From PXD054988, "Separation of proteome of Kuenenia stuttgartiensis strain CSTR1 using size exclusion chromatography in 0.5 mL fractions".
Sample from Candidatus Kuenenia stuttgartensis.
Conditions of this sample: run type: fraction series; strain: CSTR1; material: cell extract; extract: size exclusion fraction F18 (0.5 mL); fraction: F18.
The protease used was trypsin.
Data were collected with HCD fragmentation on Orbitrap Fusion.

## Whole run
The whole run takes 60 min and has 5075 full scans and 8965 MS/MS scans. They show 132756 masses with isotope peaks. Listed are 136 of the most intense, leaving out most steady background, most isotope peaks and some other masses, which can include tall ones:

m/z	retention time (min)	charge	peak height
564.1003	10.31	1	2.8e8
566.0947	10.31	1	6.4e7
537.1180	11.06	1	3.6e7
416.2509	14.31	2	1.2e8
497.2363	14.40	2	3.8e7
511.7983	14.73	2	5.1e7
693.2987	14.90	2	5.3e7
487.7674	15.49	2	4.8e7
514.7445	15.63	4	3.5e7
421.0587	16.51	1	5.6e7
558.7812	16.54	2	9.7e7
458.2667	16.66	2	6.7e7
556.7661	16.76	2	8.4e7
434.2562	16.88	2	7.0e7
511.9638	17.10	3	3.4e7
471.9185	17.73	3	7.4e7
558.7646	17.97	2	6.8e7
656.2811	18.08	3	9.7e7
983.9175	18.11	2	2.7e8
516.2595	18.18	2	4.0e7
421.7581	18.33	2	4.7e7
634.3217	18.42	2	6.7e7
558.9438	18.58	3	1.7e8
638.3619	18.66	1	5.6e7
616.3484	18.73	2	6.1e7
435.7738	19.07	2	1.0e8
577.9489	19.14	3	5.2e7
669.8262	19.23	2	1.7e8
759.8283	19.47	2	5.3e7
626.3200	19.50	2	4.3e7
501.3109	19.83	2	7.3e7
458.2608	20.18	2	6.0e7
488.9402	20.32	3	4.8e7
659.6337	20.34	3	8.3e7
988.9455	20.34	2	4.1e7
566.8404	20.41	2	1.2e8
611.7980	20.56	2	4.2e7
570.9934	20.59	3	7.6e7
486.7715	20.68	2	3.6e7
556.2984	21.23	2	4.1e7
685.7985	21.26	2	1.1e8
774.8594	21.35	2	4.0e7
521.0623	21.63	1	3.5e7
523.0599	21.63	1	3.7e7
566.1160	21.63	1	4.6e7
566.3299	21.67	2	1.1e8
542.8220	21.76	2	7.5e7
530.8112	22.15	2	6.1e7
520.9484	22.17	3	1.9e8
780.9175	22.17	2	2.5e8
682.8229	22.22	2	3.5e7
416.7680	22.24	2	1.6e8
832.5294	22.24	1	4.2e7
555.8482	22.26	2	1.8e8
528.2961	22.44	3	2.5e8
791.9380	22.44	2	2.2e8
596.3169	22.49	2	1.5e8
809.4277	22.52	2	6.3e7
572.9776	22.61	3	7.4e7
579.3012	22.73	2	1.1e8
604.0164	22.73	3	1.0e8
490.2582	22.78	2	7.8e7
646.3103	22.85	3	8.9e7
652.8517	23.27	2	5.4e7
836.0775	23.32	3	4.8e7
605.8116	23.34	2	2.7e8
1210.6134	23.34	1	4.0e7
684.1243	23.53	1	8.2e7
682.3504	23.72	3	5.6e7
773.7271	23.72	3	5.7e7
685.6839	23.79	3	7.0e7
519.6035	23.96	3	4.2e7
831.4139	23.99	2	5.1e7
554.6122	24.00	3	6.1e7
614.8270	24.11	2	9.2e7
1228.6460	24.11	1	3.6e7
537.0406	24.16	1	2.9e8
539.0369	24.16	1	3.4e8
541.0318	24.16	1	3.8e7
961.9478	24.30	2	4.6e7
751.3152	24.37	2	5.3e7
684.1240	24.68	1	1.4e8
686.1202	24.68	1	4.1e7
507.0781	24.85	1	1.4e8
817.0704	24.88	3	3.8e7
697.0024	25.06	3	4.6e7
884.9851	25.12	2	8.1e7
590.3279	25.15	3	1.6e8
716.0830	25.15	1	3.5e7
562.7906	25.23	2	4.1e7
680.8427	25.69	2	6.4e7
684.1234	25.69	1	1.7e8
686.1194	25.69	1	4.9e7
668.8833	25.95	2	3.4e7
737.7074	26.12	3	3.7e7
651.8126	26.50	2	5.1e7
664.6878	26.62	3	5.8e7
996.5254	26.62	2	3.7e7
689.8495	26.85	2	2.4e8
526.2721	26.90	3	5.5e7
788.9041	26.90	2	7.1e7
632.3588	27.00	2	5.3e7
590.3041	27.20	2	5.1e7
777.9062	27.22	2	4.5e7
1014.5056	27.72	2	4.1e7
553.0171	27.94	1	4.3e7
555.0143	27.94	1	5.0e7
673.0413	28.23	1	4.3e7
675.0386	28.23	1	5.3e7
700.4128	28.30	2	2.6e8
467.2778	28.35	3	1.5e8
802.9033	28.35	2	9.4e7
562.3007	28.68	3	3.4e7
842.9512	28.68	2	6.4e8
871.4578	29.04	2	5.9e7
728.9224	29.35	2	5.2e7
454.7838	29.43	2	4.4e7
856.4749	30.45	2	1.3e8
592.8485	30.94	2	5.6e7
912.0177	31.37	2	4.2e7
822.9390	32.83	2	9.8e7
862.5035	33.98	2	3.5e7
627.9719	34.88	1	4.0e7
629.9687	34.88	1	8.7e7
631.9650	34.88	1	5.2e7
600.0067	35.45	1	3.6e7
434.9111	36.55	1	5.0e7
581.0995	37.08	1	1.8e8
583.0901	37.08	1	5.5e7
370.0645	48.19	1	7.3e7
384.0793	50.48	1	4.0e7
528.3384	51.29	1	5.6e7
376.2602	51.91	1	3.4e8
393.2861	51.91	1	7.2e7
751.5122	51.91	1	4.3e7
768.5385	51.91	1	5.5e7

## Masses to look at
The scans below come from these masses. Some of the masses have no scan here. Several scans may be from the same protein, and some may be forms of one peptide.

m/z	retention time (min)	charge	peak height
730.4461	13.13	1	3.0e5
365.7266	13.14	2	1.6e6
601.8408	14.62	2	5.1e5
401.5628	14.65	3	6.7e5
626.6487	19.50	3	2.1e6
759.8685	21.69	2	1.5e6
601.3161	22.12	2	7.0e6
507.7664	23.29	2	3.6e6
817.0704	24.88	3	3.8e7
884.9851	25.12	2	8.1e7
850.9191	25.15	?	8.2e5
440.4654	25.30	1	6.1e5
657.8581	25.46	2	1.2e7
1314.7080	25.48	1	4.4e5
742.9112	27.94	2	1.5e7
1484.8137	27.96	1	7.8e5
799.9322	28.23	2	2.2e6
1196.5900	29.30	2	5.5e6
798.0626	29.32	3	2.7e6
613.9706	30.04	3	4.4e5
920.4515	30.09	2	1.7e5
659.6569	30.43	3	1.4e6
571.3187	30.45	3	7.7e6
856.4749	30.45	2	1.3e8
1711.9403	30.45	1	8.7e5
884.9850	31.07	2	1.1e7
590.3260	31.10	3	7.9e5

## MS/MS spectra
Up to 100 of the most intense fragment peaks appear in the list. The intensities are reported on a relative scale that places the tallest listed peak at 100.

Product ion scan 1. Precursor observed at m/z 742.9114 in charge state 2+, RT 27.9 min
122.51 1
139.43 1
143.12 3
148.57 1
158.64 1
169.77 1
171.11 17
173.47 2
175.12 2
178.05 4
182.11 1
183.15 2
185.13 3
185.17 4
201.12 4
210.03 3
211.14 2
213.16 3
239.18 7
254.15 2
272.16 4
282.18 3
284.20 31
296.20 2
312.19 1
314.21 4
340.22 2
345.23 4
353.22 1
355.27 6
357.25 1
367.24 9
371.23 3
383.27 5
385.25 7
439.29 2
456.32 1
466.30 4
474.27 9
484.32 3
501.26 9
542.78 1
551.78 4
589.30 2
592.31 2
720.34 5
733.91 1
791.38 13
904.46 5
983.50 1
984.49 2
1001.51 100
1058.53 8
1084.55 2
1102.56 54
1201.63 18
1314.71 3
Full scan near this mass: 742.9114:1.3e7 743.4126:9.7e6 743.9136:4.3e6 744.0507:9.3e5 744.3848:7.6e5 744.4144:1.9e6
Interpreted peaks: 175.12 (y1 +R), 345.23 (y3 +GL), 474.27 (y4 +E), 589.30 (y5 +D), 720.34 (y6 +M), 791.38 (y7 +A), 904.46 (y8 +I), 1001.51 (y9 +P), 501.26 (y9^2+), 1102.56 (y10 +T), 551.78 (y10^2+), 1201.63 (y11 +V), 1314.71 (y12 +L), 171.11 (b2 +VA), 284.20 (b3 +L), 383.27 (b4 +V), 484.32 (b5 +T), 983.50 (y9-H2O), 984.49 (y9-NH3), 1084.55 (y10-H2O), 542.78 (y10-H2O^2+), 592.31 (y11-H2O^2+), 466.30 (b5-H2O), 143.12 (a2), 355.27 (a4), 456.32 (a5), 733.91 (precursor-H2O^2+), 183.15 (internal PI-CO), 185.13 (internal AL), 185.17 (internal LV-CO), 201.12 (internal VT), 211.14 (internal PI), 213.16 (internal LV), 282.18 (internal PIA), 296.20 (internal LVT-H2O), 312.19 (internal TPI), 314.21 (internal LVT), 385.25 (internal ALVT)
Suggested sequence: VALVTPIAMDEGLR
Confidence: very strong
Source protein: Elongation factor Tu (tufA, Q1Q123, Kuenenia stuttgartiensis)

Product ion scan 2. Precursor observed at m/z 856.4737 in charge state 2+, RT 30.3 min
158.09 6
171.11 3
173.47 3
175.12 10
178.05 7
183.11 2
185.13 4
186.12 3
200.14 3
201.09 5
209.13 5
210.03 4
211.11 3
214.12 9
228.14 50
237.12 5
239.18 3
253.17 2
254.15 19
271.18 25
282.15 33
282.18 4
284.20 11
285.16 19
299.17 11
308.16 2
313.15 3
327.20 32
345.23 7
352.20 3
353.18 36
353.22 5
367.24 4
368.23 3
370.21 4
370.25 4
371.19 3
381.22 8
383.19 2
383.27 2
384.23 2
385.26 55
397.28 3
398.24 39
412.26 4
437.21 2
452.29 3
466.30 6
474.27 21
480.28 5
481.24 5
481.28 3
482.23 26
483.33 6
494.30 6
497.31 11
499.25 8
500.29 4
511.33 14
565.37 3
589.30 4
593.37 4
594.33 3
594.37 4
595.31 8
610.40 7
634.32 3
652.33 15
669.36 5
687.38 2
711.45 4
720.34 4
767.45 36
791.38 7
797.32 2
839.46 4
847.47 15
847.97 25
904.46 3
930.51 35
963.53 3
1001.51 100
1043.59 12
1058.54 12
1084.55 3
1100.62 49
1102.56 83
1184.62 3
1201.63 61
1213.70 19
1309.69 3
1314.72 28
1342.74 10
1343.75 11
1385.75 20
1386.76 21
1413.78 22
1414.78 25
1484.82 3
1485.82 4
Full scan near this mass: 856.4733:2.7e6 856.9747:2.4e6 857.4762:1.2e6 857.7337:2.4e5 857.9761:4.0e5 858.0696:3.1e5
Relative to scan 1, the neutral mass is about 227.12 Da heavier. Recurring here: that scan's y5, y6, y7, y8, y9, y10, y11 and y12. Moved by the same mass: scan 1's b2 to 398.24 (b4 here), b3 to 511.33 (b5 here), b4 to 610.40 (b6 here), b5 to 711.45 (b7 here).
Interpreted peaks: 175.12 (y1 +R), 345.23 (y3 +GL), 474.27 (y4 +E), 589.30 (y5 +D), 720.34 (y6 +M), 791.38 (y7 +A), 904.46 (y8 +I), 1001.51 (y9 +P), 1102.56 (y10 +T), 1201.63 (y11 +V), 1314.72 (y12 +L), 1385.75 (y13 +A), 1484.82 (y14 +V), 228.14 (b2 +IN), 327.20 (b3 +V), 398.24 (b4 +A), 511.33 (b5 +L), 610.40 (b6 +V), 711.45 (b7 +T), 158.09 (y1-NH3), 271.18 (y2-NH3), 1084.55 (y10-H2O), 211.11 (b2-NH3), 381.22 (b4-NH3), 494.30 (b5-NH3), 593.37 (b6-NH3), 200.14 (a2), 370.25 (a4), 483.33 (a5), 847.47 (precursor-H2O^2+), 847.97 (precursor-NH3^2+), 171.11 (internal VA), 185.13 (internal AL), 186.12 (internal NV-CO), 214.12 (internal NV), 282.18 (internal PIA), 284.20 (internal VAL), 285.16 (internal NVA), 383.27 (internal VALV), 1386.76 (y13 iso1), 1485.82 (y14 iso1)
Suggested sequence: INVALVTPIAMDEGLR
Confidence: very strong
Source protein: Elongation factor Tu (tufA, Q1Q123, Kuenenia stuttgartiensis)

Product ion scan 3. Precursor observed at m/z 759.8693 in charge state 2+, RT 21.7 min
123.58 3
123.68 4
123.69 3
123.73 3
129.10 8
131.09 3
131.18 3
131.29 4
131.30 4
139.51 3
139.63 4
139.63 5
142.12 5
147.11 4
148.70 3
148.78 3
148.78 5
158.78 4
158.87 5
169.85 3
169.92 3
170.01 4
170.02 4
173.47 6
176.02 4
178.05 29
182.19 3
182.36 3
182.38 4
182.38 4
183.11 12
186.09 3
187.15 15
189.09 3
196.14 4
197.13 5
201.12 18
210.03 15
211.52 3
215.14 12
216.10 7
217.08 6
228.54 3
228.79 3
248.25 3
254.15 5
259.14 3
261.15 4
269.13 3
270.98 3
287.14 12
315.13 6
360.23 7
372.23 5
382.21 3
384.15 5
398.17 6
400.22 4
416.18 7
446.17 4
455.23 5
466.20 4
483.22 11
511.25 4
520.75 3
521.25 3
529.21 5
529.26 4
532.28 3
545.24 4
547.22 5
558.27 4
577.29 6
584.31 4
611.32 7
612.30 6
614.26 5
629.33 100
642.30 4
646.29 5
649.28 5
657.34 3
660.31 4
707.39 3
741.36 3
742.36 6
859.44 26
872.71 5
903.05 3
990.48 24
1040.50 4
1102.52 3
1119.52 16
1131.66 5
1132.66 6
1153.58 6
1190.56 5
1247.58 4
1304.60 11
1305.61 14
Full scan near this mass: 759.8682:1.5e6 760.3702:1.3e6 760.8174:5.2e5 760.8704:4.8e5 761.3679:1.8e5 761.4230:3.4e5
Interpreted peaks: 147.11 (y1 +K), 360.23 (y3 +NV), 532.28 (y5 +GD), 629.33 (y6 +P), 859.44 (y8 +VM), 990.48 (y9 +M), 1119.52 (y10 +E), 1190.56 (y11 +A), 1247.58 (y12 +G), 1304.60 (y13 +G), 215.14 (b2 +LT), 400.22 (b5 +GGA), 529.26 (b6 +E), 660.31 (b7 +M), 129.10 (y1-H2O), 611.32 (y6-H2O), 612.30 (y6-NH3), 742.36 (y7-H2O), 197.13 (b2-H2O), 254.15 (b3-H2O), 382.21 (b5-H2O), 511.25 (b6-H2O), 642.30 (b7-H2O), 741.36 (b8-H2O), 187.15 (a2), 372.23 (a5), 186.09 (internal GGA), 216.10 (internal TGG), 287.14 (internal TGGA), 315.13 (internal GGAE), 384.15 (internal PGDN), 483.22 (internal PGDNV), 1305.61 (y13 iso1)
Suggested sequence: LTGGAEMVMPGDNVK
Confidence: very strong
Source protein: Elongation factor Tu (tufA, Q1Q123, Kuenenia stuttgartiensis)

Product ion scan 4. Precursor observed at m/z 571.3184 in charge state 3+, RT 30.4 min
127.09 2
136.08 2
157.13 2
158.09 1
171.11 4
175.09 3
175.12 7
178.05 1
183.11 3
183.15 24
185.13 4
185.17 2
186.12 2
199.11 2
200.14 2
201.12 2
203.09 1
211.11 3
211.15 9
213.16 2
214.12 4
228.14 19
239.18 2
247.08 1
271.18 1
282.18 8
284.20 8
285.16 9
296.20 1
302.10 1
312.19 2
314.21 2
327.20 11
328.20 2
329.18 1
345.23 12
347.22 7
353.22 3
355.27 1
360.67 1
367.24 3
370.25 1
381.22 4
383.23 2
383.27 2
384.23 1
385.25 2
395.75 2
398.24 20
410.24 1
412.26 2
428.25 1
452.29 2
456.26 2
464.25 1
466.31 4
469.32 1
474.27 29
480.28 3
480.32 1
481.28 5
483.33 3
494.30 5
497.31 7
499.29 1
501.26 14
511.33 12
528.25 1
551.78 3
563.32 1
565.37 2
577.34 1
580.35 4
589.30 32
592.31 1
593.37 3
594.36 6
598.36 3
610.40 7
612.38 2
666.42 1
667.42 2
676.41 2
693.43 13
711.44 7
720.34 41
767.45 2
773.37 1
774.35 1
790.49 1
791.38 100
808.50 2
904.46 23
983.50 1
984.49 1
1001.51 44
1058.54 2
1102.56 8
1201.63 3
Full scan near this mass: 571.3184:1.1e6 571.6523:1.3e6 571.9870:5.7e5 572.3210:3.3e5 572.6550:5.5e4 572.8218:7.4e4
Same neutral mass as scan 2, in a different charge state and at about the same time. The peaks in common include that scan's y4, y5, y6, y7, y8, y9, y10 and y11.
Interpreted peaks: 175.12 (y1 +R), 345.23 (y3 +GL), 474.27 (y4 +E), 589.30 (y5 +D), 720.34 (y6 +M), 360.67 (y6^2+), 791.38 (y7 +A), 904.46 (y8 +I), 1001.51 (y9 +P), 501.26 (y9^2+), 1102.56 (y10 +T), 551.78 (y10^2+), 1201.63 (y11 +V), 228.14 (b2 +IN), 327.20 (b3 +V), 398.24 (b4 +A), 511.33 (b5 +L), 610.40 (b6 +V), 711.44 (b7 +T), 808.50 (b8 +P), 158.09 (y1-NH3), 271.18 (y2-NH3), 328.20 (y3-NH3), 456.26 (y4-H2O), 773.37 (y7-H2O), 774.35 (y7-NH3), 983.50 (y9-H2O), 984.49 (y9-NH3), 592.31 (y11-H2O^2+), 211.11 (b2-NH3), 381.22 (b4-NH3), 494.30 (b5-NH3), 593.37 (b6-NH3), 693.43 (b7-H2O), 790.49 (b8-H2O), 200.14 (a2), 370.25 (a4), 483.33 (a5), 157.13 (internal AL-CO), 171.11 (internal VA), 175.09 (internal AM-CO), 183.11 (internal VT-H2O), 183.15 (internal PI-CO), 185.13 (internal AL), 185.17 (internal LV-CO), 186.12 (internal NV-CO), 199.11 (internal TP), 201.12 (internal VT), 203.09 (internal AM), 211.15 (internal PI), 213.16 (internal LV), 214.12 (internal NV), 247.08 (internal MD), 282.18 (internal PIA), 284.20 (internal VAL), 285.16 (internal NVA), 296.20 (internal LVT-H2O), 302.10 (internal DEG), 312.19 (internal TPI), 314.21 (internal LVT), 383.23 (internal TPIA), 383.27 (internal VALV), 385.25 (internal ALVT), 528.25 (internal PIAMD)
Suggested sequence: INVALVTPIAMDEGLR
Confidence: very strong
Source protein: Elongation factor Tu (tufA, Q1Q123, Kuenenia stuttgartiensis)

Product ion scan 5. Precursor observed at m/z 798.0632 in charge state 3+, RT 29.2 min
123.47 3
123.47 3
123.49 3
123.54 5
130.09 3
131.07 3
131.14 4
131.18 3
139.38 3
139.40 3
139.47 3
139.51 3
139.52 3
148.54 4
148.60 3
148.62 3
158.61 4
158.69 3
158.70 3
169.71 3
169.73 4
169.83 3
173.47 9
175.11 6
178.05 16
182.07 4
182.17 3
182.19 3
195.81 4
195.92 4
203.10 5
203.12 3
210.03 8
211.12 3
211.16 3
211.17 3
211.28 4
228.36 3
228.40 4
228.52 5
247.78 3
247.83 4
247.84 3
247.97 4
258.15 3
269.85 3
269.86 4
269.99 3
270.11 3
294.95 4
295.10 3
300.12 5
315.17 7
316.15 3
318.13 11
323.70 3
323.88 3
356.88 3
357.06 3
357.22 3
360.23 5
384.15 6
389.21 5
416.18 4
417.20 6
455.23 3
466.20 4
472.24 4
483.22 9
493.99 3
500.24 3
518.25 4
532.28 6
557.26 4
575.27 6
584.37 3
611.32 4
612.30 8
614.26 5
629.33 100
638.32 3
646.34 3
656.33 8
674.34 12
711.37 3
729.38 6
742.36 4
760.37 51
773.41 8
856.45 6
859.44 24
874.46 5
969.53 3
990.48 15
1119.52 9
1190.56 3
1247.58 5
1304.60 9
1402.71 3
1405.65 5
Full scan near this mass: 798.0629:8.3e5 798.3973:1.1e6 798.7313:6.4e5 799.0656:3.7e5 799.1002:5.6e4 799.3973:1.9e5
Against scan 3, the neutral mass is about 873.44 Da heavier. Recurring here: scan 3's y5, y6, y8, y9, y10, y11, y12 and y13. Shifted by that mass: that scan's b6 to 1402.71 (b15 here).
Interpreted peaks: 360.23 (y3 +NVK), 532.28 (y5 +GD), 629.33 (y6 +P), 315.17 (y6^2+), 760.37 (y7 +M), 859.44 (y8 +V), 990.48 (y9 +M), 1119.52 (y10 +E), 1190.56 (y11 +A), 1247.58 (y12 +G), 1304.60 (y13 +G), 1405.65 (y14 +T), 203.10 (b2 +TT), 318.13 (b3 +D), 417.20 (b4 +V), 518.25 (b5 +T), 575.27 (b6 +G), 674.34 (b7 +V), 773.41 (b8 +V), 874.46 (b9 +T), 1402.71 (b15), 130.09 (y1-NH3), 611.32 (y6-H2O), 612.30 (y6-NH3), 742.36 (y7-H2O), 300.12 (b3-H2O), 500.24 (b5-H2O), 557.26 (b6-H2O), 656.33 (b7-H2O), 856.45 (b9-H2O), 969.53 (b10-H2O), 175.11 (a2), 389.21 (a4), 646.34 (a7), 258.15 (internal VTG), 270.11 (internal PGD), 316.15 (internal TDV), 357.22 (internal VTGV), 384.15 (internal PGDN), 483.22 (internal PGDNV)
Suggested sequence: TTDVTGVVTLTGGAEMVMPGDNVK
Confidence: very strong
Source protein: Elongation factor Tu (tufA, Q1Q123, Kuenenia stuttgartiensis)

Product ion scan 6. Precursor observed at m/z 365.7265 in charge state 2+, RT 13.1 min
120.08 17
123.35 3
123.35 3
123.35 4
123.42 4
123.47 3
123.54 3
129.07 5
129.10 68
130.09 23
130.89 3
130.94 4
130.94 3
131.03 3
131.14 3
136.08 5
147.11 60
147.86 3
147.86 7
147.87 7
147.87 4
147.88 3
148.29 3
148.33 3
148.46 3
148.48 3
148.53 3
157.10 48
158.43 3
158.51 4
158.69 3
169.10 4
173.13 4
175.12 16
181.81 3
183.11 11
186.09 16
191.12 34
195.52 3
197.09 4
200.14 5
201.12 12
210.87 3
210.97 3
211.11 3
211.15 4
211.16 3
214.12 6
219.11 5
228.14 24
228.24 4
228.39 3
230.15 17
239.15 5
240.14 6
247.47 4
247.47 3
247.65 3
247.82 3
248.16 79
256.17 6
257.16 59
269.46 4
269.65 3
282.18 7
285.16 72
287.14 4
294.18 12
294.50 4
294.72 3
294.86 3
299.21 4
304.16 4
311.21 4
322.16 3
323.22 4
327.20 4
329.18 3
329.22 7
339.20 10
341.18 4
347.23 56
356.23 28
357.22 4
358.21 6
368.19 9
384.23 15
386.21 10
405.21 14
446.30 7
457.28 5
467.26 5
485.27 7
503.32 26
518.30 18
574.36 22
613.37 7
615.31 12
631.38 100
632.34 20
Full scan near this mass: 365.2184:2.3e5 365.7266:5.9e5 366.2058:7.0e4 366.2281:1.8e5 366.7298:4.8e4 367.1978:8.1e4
Interpreted peaks: 147.11 (y1 +K), 248.16 (y2 +T), 347.23 (y3 +V), 446.30 (y4 +V), 503.32 (y5 +G), 574.36 (y6 +A), 631.38 (y7 +G), 157.10 (b2 +VG), 228.14 (b3 +A), 285.16 (b4 +G), 384.23 (b5 +V), 130.09 (y1-NH3), 230.15 (y2-H2O), 329.22 (y3-H2O), 613.37 (y7-H2O), 129.10 (a2), 200.14 (a3), 257.16 (a4), 356.23 (a5), 357.22 (precursor-NH3^2+), 129.07 (internal GA), 173.13 (internal VT-CO), 183.11 (internal VT-H2O), 186.09 (internal GAG), 201.12 (internal VT), 256.17 (internal GVV), 327.20 (internal AGVV)
Suggested sequence: VGAGVVTK
Confidence: very strong
Source protein: Elongation factor Tu (tufA, Q1Q123, Kuenenia stuttgartiensis)

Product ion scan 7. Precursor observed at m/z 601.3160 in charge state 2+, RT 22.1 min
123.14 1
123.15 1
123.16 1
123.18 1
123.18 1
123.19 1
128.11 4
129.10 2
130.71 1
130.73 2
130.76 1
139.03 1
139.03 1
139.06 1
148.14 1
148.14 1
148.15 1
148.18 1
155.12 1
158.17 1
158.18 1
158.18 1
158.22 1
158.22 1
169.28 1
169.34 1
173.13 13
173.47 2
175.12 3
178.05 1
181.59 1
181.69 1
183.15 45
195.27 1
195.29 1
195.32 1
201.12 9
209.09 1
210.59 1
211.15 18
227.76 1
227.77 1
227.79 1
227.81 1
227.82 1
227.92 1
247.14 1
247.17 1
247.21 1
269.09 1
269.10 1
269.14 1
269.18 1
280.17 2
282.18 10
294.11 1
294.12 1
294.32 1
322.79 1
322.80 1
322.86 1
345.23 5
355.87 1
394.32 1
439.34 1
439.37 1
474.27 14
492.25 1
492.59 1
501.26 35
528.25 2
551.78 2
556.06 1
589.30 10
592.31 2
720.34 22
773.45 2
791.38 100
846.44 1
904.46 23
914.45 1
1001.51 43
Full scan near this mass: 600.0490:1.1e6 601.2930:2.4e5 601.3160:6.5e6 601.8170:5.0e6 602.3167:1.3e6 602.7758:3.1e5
Compared with scan 1, this peptide measures about 283.19 Da lighter. The peaks in common include scan 1's y4, y5, y6, y7, y8, y9, y9^2+ and y10^2+. Moved by the same mass: scan 1's b5 to 201.12 (b2 here).
Interpreted peaks: 175.12 (y1 +R), 345.23 (y3 +GL), 474.27 (y4 +E), 589.30 (y5 +D), 720.34 (y6 +M), 791.38 (y7 +A), 904.46 (y8 +I), 1001.51 (y9 +P), 501.26 (y9^2+), 551.78 (y10^2+ +T), 201.12 (b2 +VT), 492.25 (y9-H2O^2+), 280.17 (b3-H2O), 173.13 (a2), 592.31 (precursor-H2O^2+), 183.15 (internal PI-CO), 211.15 (internal PI), 282.18 (internal PIA), 528.25 (internal PIAMD)
Suggested sequence: VTPIAMDEGLR
Confidence: very strong
Source protein: Elongation factor Tu (tufA, Q1Q123, Kuenenia stuttgartiensis)

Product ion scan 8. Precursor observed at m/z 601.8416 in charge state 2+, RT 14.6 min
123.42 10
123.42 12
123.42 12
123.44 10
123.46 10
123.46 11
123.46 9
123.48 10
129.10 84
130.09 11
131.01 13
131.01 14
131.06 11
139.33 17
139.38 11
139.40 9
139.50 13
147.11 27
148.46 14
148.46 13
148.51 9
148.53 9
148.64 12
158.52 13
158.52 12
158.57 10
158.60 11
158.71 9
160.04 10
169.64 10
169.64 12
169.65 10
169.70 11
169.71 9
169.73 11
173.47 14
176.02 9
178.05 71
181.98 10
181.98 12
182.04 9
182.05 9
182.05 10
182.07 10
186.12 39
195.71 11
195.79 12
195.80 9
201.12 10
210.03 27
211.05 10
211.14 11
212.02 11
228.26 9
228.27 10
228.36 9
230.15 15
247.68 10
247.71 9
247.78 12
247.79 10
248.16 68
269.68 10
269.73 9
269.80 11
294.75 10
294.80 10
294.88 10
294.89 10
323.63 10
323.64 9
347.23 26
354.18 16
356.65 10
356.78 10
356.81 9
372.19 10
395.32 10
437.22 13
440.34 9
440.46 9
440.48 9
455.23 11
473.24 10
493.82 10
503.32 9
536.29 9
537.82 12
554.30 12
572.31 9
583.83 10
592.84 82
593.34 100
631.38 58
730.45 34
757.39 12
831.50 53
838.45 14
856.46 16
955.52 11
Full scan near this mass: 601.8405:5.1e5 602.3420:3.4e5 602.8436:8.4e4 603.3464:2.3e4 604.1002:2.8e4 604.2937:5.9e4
Compared with scan 6, this peptide measures about 472.23 Da heavier. Shared peaks include that scan's y1, y2, y3, y5 and y7. Shifted by that mass: that scan's b4 to 757.39 (b9 here), b5 to 856.46 (b10 here).
Interpreted peaks: 147.11 (y1 +K), 248.16 (y2 +T), 347.23 (y3 +V), 503.32 (y5 +GV), 631.38 (y7 +GA), 730.45 (y8 +V), 831.50 (y9 +T), 372.19 (b4), 473.24 (b5 +T), 572.31 (b6 +V), 757.39 (b9 +GAG), 856.46 (b10 +V), 955.52 (b11 +V), 129.10 (y1-H2O), 130.09 (y1-NH3), 230.15 (y2-H2O), 354.18 (b4-H2O), 455.23 (b5-H2O), 554.30 (b6-H2O), 838.45 (b10-H2O), 592.84 (precursor-H2O^2+), 593.34 (precursor-H2O^2+ iso1)
Suggested sequence: EGGKTVGAGVVTK
Confidence: very strong
Source protein: Elongation factor Tu (tufA, Q1Q123, Kuenenia stuttgartiensis)

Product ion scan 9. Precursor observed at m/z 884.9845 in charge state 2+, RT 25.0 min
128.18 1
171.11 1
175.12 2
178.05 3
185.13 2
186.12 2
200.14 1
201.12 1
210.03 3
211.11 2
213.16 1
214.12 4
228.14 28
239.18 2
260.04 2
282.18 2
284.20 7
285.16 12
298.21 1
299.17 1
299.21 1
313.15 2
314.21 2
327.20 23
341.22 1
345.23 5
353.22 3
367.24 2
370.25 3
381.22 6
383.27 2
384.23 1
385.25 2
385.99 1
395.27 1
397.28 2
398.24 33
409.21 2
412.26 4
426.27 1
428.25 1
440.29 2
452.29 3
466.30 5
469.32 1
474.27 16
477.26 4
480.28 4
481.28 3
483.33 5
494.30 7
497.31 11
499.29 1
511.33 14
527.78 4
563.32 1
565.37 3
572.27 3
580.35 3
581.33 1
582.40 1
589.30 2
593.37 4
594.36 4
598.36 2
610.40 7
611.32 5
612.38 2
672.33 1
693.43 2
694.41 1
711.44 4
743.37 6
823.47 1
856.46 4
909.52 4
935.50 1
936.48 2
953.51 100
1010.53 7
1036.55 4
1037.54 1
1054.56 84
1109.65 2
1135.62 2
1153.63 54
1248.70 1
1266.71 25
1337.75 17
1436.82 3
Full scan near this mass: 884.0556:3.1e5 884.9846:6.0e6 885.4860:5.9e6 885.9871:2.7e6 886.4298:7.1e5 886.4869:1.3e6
Interpreted peaks: no ion series assigned
Suggested sequence: unknown

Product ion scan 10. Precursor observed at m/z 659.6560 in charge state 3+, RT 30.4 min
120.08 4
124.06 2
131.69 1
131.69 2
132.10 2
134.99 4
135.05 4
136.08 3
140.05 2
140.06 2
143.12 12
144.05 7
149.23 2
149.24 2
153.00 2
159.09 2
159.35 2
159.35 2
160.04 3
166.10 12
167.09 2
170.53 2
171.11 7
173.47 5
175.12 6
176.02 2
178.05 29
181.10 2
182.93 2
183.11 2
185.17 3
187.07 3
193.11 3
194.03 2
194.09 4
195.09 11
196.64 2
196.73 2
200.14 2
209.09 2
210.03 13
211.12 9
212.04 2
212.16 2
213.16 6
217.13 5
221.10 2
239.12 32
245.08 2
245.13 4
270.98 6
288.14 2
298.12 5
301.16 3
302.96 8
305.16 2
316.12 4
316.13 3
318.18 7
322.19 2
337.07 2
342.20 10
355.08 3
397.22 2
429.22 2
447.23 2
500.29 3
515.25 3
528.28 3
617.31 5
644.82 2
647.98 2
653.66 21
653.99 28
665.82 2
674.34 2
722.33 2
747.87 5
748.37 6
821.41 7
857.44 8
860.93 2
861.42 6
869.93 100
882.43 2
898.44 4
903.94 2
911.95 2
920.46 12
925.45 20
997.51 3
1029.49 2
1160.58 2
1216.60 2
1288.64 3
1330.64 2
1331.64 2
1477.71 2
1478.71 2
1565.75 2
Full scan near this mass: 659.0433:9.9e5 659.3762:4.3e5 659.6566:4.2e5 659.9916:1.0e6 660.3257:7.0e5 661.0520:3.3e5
Interpreted peaks: 175.12 (y1 +R), 322.19 (y2 +F), 857.44 (y6), 617.31 (y9^2+ +GYR), 674.34 (y10^2+ +N), 747.87 (y11^2+ +F), 821.41 (y12^2+ +F), 869.93 (y13^2+ +P), 920.46 (y14^2+ +T), 239.12 (b2 +HT), 305.16 (y2-NH3), 1216.60 (y9-NH3), 1330.64 (y10-NH3), 665.82 (y10-NH3^2+), 1477.71 (y11-NH3), 861.42 (y13-NH3^2+), 911.95 (y14-NH3^2+), 221.10 (b2-H2O), 211.12 (a2), 653.66 (precursor-H2O^3+), 653.99 (precursor-NH3^3+), 217.13 (internal PF-CO), 245.13 (internal PF), 120.08 (imm. F), 136.08 (imm. Y), 748.37 (y11^2+ iso1), 1331.64 (y10-NH3 iso1), 1478.71 (y11-NH3 iso1)
Suggested sequence: HTPFFNGYRPQFYFR
Confidence: very strong
Source protein: Elongation factor Tu (tufA, Q1Q123, Kuenenia stuttgartiensis)

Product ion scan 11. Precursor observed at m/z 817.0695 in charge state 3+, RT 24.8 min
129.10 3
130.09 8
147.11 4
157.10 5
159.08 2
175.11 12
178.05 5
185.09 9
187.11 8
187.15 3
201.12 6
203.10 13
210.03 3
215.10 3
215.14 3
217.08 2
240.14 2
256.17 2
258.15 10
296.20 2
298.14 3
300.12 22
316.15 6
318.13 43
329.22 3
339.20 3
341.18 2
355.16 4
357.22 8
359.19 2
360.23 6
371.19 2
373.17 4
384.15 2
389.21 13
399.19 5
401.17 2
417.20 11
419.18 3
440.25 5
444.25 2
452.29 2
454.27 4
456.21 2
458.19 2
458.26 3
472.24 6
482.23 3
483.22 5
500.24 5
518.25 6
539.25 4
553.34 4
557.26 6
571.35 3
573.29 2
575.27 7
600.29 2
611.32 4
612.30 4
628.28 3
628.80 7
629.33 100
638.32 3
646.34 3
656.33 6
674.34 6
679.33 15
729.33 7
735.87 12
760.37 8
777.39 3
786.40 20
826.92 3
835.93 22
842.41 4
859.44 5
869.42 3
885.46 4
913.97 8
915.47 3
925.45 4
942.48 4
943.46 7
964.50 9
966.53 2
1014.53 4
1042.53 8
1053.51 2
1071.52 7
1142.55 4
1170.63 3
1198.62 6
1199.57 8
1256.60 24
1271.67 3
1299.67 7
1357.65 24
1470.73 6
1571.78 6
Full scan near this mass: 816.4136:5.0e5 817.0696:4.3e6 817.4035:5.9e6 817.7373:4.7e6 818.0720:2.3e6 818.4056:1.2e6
Interpreted peaks: no ion series assigned
Suggested sequence: not identified

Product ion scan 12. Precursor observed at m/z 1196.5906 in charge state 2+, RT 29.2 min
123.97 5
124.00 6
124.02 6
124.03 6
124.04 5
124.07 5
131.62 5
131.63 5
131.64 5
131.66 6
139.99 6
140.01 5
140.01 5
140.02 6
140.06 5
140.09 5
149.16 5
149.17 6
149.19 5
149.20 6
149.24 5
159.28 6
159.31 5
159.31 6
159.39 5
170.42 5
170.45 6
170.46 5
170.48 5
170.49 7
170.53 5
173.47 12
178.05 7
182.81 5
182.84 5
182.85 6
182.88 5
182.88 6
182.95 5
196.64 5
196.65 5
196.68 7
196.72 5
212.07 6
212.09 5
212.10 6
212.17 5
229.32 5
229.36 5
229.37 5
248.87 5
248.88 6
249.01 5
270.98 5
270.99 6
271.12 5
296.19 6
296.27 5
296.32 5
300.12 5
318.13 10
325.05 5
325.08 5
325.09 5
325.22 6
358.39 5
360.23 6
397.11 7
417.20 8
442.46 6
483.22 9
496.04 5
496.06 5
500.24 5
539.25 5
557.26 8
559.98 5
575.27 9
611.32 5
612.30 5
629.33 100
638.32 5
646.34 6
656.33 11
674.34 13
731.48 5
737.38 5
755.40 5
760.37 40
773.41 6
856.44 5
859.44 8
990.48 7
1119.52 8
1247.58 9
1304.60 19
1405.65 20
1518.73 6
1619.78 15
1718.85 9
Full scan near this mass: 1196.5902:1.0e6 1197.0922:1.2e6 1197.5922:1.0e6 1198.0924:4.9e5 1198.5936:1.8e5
Same neutral mass as scan 5, in a different charge state and at about the same time. Shared peaks include scan 5's y6, y7, y8, y9, y10, y12, y13 and y14.
Interpreted peaks: 360.23 (y3 +NVK), 629.33 (y6 +PGD), 760.37 (y7 +M), 859.44 (y8 +V), 990.48 (y9 +M), 1119.52 (y10 +E), 1247.58 (y12 +GA), 1304.60 (y13 +G), 1405.65 (y14 +T), 1518.73 (y15 +L), 1619.78 (y16 +T), 1718.85 (y17 +V), 318.13 (b3 +TTD), 417.20 (b4 +V), 575.27 (b6 +TG), 674.34 (b7 +V), 773.41 (b8 +V), 611.32 (y6-H2O), 612.30 (y6-NH3), 300.12 (b3-H2O), 500.24 (b5-H2O), 557.26 (b6-H2O), 656.33 (b7-H2O), 755.40 (b8-H2O), 856.44 (b9-H2O), 646.34 (a7), 483.22 (internal PGDNV)
Suggested sequence: TTDVTGVVTLTGGAEMVMPGDNVK
Confidence: very strong
Source protein: Elongation factor Tu (tufA, Q1Q123, Kuenenia stuttgartiensis)

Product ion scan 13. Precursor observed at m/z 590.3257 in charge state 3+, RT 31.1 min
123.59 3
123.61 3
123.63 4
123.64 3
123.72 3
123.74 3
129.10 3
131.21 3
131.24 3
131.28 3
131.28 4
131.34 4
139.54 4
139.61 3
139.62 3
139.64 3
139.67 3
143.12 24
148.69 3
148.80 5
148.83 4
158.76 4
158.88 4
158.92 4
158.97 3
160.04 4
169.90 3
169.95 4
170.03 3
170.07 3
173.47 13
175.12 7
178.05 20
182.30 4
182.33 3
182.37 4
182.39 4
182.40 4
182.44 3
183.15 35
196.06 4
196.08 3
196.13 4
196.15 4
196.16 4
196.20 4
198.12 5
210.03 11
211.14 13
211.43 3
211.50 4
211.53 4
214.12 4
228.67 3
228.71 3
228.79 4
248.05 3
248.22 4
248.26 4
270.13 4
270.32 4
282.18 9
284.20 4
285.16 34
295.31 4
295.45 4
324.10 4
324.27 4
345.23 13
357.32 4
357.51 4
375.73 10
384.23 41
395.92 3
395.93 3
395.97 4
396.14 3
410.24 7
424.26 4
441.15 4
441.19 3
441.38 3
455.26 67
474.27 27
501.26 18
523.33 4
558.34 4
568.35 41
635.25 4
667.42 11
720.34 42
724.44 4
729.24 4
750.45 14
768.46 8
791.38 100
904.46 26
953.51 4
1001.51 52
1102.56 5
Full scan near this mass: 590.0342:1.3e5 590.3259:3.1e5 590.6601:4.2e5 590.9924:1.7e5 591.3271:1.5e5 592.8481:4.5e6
Relative to scan 4, the neutral mass is about 57.02 Da heavier. The peaks in common include scan 4's y3, y4, y6, y7, y8, y9, y9^2+ and y10. Shifted by that mass: scan 4's b2 to 285.16, b3 to 384.23, b4 to 455.26, b5 to 568.35, b6 to 667.42.
Interpreted peaks: 175.12 (y1 +R), 345.23 (y3 +GL), 474.27 (y4 +E), 720.34 (y6 +MD), 791.38 (y7 +A), 904.46 (y8 +I), 1001.51 (y9 +P), 501.26 (y9^2+), 1102.56 (y10 +T), 285.16 (b2 +(cam)-IN), 384.23 (b3 +V), 455.26 (b4 +A), 568.35 (b5 +L), 667.42 (b6 +V), 768.46 (b7 +T), 750.45 (b7-H2O), 143.12 (a1), 183.15 (internal PI-CO), 211.14 (internal PI), 214.12 (internal NV), 282.18 (internal PIA), 284.20 (internal VAL)
Suggested sequence: (cam)-INVALVTPIAMDEGLR
Confidence: moderate
Source protein: Elongation factor Tu (tufA, Q1Q123, Kuenenia stuttgartiensis), if the peptide is right

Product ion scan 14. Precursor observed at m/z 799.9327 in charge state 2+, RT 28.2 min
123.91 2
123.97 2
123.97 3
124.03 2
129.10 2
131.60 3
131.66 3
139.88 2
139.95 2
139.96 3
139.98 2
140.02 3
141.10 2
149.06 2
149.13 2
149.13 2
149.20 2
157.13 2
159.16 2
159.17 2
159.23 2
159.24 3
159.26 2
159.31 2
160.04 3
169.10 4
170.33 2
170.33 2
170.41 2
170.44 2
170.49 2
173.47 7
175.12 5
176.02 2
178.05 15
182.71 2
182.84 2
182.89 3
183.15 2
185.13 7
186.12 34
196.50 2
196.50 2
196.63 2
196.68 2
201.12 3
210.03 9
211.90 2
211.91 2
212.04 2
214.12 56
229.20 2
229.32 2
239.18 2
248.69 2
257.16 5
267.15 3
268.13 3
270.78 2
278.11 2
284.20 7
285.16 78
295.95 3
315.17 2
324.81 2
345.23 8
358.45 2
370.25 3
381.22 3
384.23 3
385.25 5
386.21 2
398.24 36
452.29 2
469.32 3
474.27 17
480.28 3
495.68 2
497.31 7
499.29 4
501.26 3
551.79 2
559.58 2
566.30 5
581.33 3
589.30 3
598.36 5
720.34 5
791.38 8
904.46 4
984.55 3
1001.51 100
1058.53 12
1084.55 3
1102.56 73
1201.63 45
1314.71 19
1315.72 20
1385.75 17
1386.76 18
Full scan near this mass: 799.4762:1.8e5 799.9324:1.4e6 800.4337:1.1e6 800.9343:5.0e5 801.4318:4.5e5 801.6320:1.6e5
Against scan 2, this peptide measures about 113.08 Da lighter. The peaks in common include scan 2's y6, y7, y8, y9, y10, y11, y12 and y13. Shifted by that mass: scan 2's b3 to 214.12 (b2 here), b4 to 285.16 (b3 here), b5 to 398.24 (b4 here), b6 to 497.31 (b5 here), b7 to 598.36 (b6 here).
Interpreted peaks: 175.12 (y1 +R), 345.23 (y3 +GL), 474.27 (y4 +E), 589.30 (y5 +D), 720.34 (y6 +M), 791.38 (y7 +A), 904.46 (y8 +I), 1001.51 (y9 +P), 501.26 (y9^2+), 1102.56 (y10 +T), 551.79 (y10^2+), 1201.63 (y11 +V), 1314.71 (y12 +L), 1385.75 (y13 +A), 214.12 (b2 +NV), 285.16 (b3 +A), 398.24 (b4 +L), 497.31 (b5 +V), 598.36 (b6 +T), 1084.55 (y10-H2O), 267.15 (b3-H2O), 268.13 (b3-NH3), 381.22 (b4-NH3), 480.28 (b5-NH3), 581.33 (b6-NH3), 186.12 (a2), 257.16 (a3), 370.25 (a4), 469.32 (a5), 157.13 (internal AL-CO), 185.13 (internal AL), 201.12 (internal VT), 284.20 (internal VAL), 385.25 (internal ALVT), 1315.72 (y12 iso1), 1386.76 (y13 iso1)
Suggested sequence: NVALVTPIAMDEGLR
Confidence: very strong
Source protein: Elongation factor Tu (tufA, Q1Q123, Kuenenia stuttgartiensis)

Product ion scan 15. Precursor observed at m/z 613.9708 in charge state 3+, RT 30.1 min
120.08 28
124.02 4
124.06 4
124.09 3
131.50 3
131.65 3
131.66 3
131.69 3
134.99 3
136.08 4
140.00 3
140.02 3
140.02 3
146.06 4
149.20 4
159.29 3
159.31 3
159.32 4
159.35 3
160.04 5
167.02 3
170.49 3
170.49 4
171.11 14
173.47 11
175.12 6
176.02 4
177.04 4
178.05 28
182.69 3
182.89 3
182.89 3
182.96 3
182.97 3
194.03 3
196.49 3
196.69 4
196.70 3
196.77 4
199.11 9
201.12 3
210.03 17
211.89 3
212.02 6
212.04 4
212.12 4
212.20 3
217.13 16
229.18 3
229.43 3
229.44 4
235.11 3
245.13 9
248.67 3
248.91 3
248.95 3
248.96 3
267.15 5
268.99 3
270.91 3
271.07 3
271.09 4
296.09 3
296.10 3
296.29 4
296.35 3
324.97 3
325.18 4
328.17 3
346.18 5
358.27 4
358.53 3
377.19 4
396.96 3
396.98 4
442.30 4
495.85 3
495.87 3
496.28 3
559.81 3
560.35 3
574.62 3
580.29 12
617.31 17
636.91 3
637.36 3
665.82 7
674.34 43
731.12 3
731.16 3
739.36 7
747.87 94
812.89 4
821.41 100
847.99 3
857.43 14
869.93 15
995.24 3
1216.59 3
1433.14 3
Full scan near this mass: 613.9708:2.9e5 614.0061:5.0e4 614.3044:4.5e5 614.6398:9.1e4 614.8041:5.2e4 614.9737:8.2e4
Against scan 10, this peptide measures about 137.06 Da lighter. The peaks in common include that scan's y1, y6, y9^2+, y10^2+, y11^2+, y12^2+ and y13^2+.
Interpreted peaks: 175.12 (y1 +R), 857.43 (y6), 617.31 (y9^2+ +GYR), 674.34 (y10^2+ +N), 747.87 (y11^2+ +F), 821.41 (y12^2+ +F), 869.93 (y13^2+ +P), 199.11 (b2 +TP), 346.18 (b3 +F), 580.29 (y8-NH3^2+), 1216.59 (y9-NH3), 665.82 (y10-NH3^2+), 739.36 (y11-NH3^2+), 812.89 (y12-NH3^2+), 328.17 (b3-H2O), 171.11 (a2), 217.13 (internal PF-CO), 245.13 (internal PF), 120.08 (imm. F), 136.08 (imm. Y)
Suggested sequence: TPFFNGYRPQFYFR
Confidence: very strong
Source protein: Elongation factor Tu (tufA, Q1Q123, Kuenenia stuttgartiensis)

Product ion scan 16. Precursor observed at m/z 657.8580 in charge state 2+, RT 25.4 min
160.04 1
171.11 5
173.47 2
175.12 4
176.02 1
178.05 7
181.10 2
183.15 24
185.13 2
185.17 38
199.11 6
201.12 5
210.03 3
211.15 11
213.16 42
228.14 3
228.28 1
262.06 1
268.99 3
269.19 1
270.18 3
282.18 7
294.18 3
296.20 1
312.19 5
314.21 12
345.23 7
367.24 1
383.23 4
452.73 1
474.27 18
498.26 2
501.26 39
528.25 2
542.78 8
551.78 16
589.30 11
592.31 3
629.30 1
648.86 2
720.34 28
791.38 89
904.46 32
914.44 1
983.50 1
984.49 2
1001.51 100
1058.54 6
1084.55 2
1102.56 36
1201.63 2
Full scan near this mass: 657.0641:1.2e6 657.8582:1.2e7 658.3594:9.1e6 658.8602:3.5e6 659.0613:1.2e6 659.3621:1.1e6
Against scan 7, the neutral mass is about 113.08 Da heavier. Shared peaks include that scan's y4, y5, y6, y7, y8, y9, y9^2+ and y10^2+. Moved by the same mass: scan 7's b2 to 314.21 (b3 here).
Interpreted peaks: 175.12 (y1 +R), 345.23 (y3 +GL), 474.27 (y4 +E), 589.30 (y5 +D), 720.34 (y6 +M), 791.38 (y7 +A), 904.46 (y8 +I), 452.73 (y8^2+), 1001.51 (y9 +P), 501.26 (y9^2+), 1102.56 (y10 +T), 551.78 (y10^2+), 1201.63 (y11 +V), 213.16 (b2 +LV), 314.21 (b3 +T), 983.50 (y9-H2O), 984.49 (y9-NH3), 1084.55 (y10-H2O), 542.78 (y10-H2O^2+), 592.31 (y11-H2O^2+), 296.20 (b3-H2O), 185.17 (a2), 648.86 (precursor-H2O^2+), 171.11 (internal GL), 181.10 (internal TP-H2O), 183.15 (internal PI-CO), 185.13 (internal IA), 199.11 (internal TP), 201.12 (internal VT), 211.15 (internal PI), 282.18 (internal PIA), 294.18 (internal TPI-H2O), 312.19 (internal TPI), 383.23 (internal TPIA), 528.25 (internal PIAMD)
Suggested sequence: LVTPIAMDEGLR
Confidence: very strong
Source protein: Elongation factor Tu (tufA, Q1Q123, Kuenenia stuttgartiensis)

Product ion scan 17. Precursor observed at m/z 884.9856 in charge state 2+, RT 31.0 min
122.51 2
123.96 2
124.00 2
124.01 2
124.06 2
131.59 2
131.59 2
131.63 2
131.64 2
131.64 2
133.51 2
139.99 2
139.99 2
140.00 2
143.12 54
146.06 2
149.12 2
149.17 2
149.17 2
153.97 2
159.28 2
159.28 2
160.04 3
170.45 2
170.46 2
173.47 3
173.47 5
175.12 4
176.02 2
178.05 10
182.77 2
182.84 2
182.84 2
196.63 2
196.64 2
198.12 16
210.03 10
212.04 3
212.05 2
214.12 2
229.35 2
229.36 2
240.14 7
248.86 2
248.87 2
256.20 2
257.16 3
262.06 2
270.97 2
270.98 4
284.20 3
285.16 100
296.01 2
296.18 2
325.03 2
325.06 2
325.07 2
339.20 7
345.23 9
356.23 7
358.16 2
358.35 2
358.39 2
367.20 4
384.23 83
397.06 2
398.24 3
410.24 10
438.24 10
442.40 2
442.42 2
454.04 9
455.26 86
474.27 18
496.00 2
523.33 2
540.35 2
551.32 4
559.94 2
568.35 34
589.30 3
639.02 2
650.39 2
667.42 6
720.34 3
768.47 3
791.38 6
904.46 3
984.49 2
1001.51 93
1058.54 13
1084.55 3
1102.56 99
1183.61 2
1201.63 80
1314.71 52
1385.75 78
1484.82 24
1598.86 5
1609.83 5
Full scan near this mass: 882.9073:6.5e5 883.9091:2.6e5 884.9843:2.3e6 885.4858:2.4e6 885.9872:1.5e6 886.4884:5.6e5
Compared with scan 4, this peptide measures about 57.02 Da heavier. The peaks in common include scan 4's y4, y5, y6, y7, y8, y9, y10 and y11. Moved by the same mass: that scan's b2 to 285.16, b3 to 384.23, b4 to 455.26, b5 to 568.35, b6 to 667.42.
Interpreted peaks: 175.12 (y1 +R), 345.23 (y3 +GL), 474.27 (y4 +E), 589.30 (y5 +D), 720.34 (y6 +M), 791.38 (y7 +A), 904.46 (y8 +I), 1001.51 (y9 +P), 1102.56 (y10 +T), 1201.63 (y11 +V), 1314.71 (y12 +L), 1385.75 (y13 +A), 1484.82 (y14 +V), 1598.86 (y15 +N), 285.16 (b2 +(cam)-IN), 384.23 (b3 +V), 455.26 (b4 +A), 568.35 (b5 +L), 667.42 (b6 +V), 768.47 (b7 +T), 984.49 (y9-NH3), 1084.55 (y10-H2O), 367.20 (b3-NH3), 438.24 (b4-NH3), 551.32 (b5-NH3), 650.39 (b6-NH3), 143.12 (a1), 257.16 (a2), 356.23 (a3), 540.35 (a5), 214.12 (internal NV), 284.20 (internal VAL), 398.24 (internal NVAL)
Suggested sequence: (cam)-INVALVTPIAMDEGLR
Confidence: moderate
Source protein: Elongation factor Tu (tufA, Q1Q123, Kuenenia stuttgartiensis), if the peptide is right

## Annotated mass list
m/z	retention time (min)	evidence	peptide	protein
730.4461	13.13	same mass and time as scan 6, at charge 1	VGAGVVTK	tufA
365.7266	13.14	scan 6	VGAGVVTK	tufA
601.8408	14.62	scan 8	EGGKTVGAGVVTK	tufA
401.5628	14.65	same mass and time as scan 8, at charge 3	EGGKTVGAGVVTK	tufA
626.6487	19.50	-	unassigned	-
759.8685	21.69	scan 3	LTGGAEMVMPGDNVK	tufA
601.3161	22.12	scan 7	VTPIAMDEGLR	tufA
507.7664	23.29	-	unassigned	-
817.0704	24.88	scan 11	unassigned	-
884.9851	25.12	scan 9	unassigned	-
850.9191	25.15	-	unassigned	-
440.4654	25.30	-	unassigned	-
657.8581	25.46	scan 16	LVTPIAMDEGLR	tufA
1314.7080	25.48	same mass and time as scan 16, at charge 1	LVTPIAMDEGLR	tufA
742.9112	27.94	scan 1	VALVTPIAMDEGLR	tufA
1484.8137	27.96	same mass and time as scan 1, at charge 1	VALVTPIAMDEGLR	tufA
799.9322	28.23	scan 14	NVALVTPIAMDEGLR	tufA
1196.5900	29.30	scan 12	TTDVTGVVTLTGGAEMVMPGDNVK	tufA
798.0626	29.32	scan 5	TTDVTGVVTLTGGAEMVMPGDNVK	tufA
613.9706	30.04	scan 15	TPFFNGYRPQFYFR	tufA
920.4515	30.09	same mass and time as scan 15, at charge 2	TPFFNGYRPQFYFR	tufA
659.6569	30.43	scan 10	HTPFFNGYRPQFYFR	tufA
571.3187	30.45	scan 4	INVALVTPIAMDEGLR	tufA
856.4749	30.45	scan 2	INVALVTPIAMDEGLR	tufA
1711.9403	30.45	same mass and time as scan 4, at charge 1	INVALVTPIAMDEGLR	tufA
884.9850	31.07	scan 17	(cam)-INVALVTPIAMDEGLR (uncertain)	tufA, if the peptide is right
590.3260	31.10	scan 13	(cam)-INVALVTPIAMDEGLR (uncertain)	tufA, if the peptide is right

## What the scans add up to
- Scans 1, 2, 3, 4, 5, 6, 7, 8, 10, 12, 14, 15 and 16: 11 peptides of Elongation factor Tu (tufA, Q1Q123, Kuenenia stuttgartiensis). These scans cover residues 326-380 and 385-397 of its 400 residues. Scans 13 and 17 may belong here too.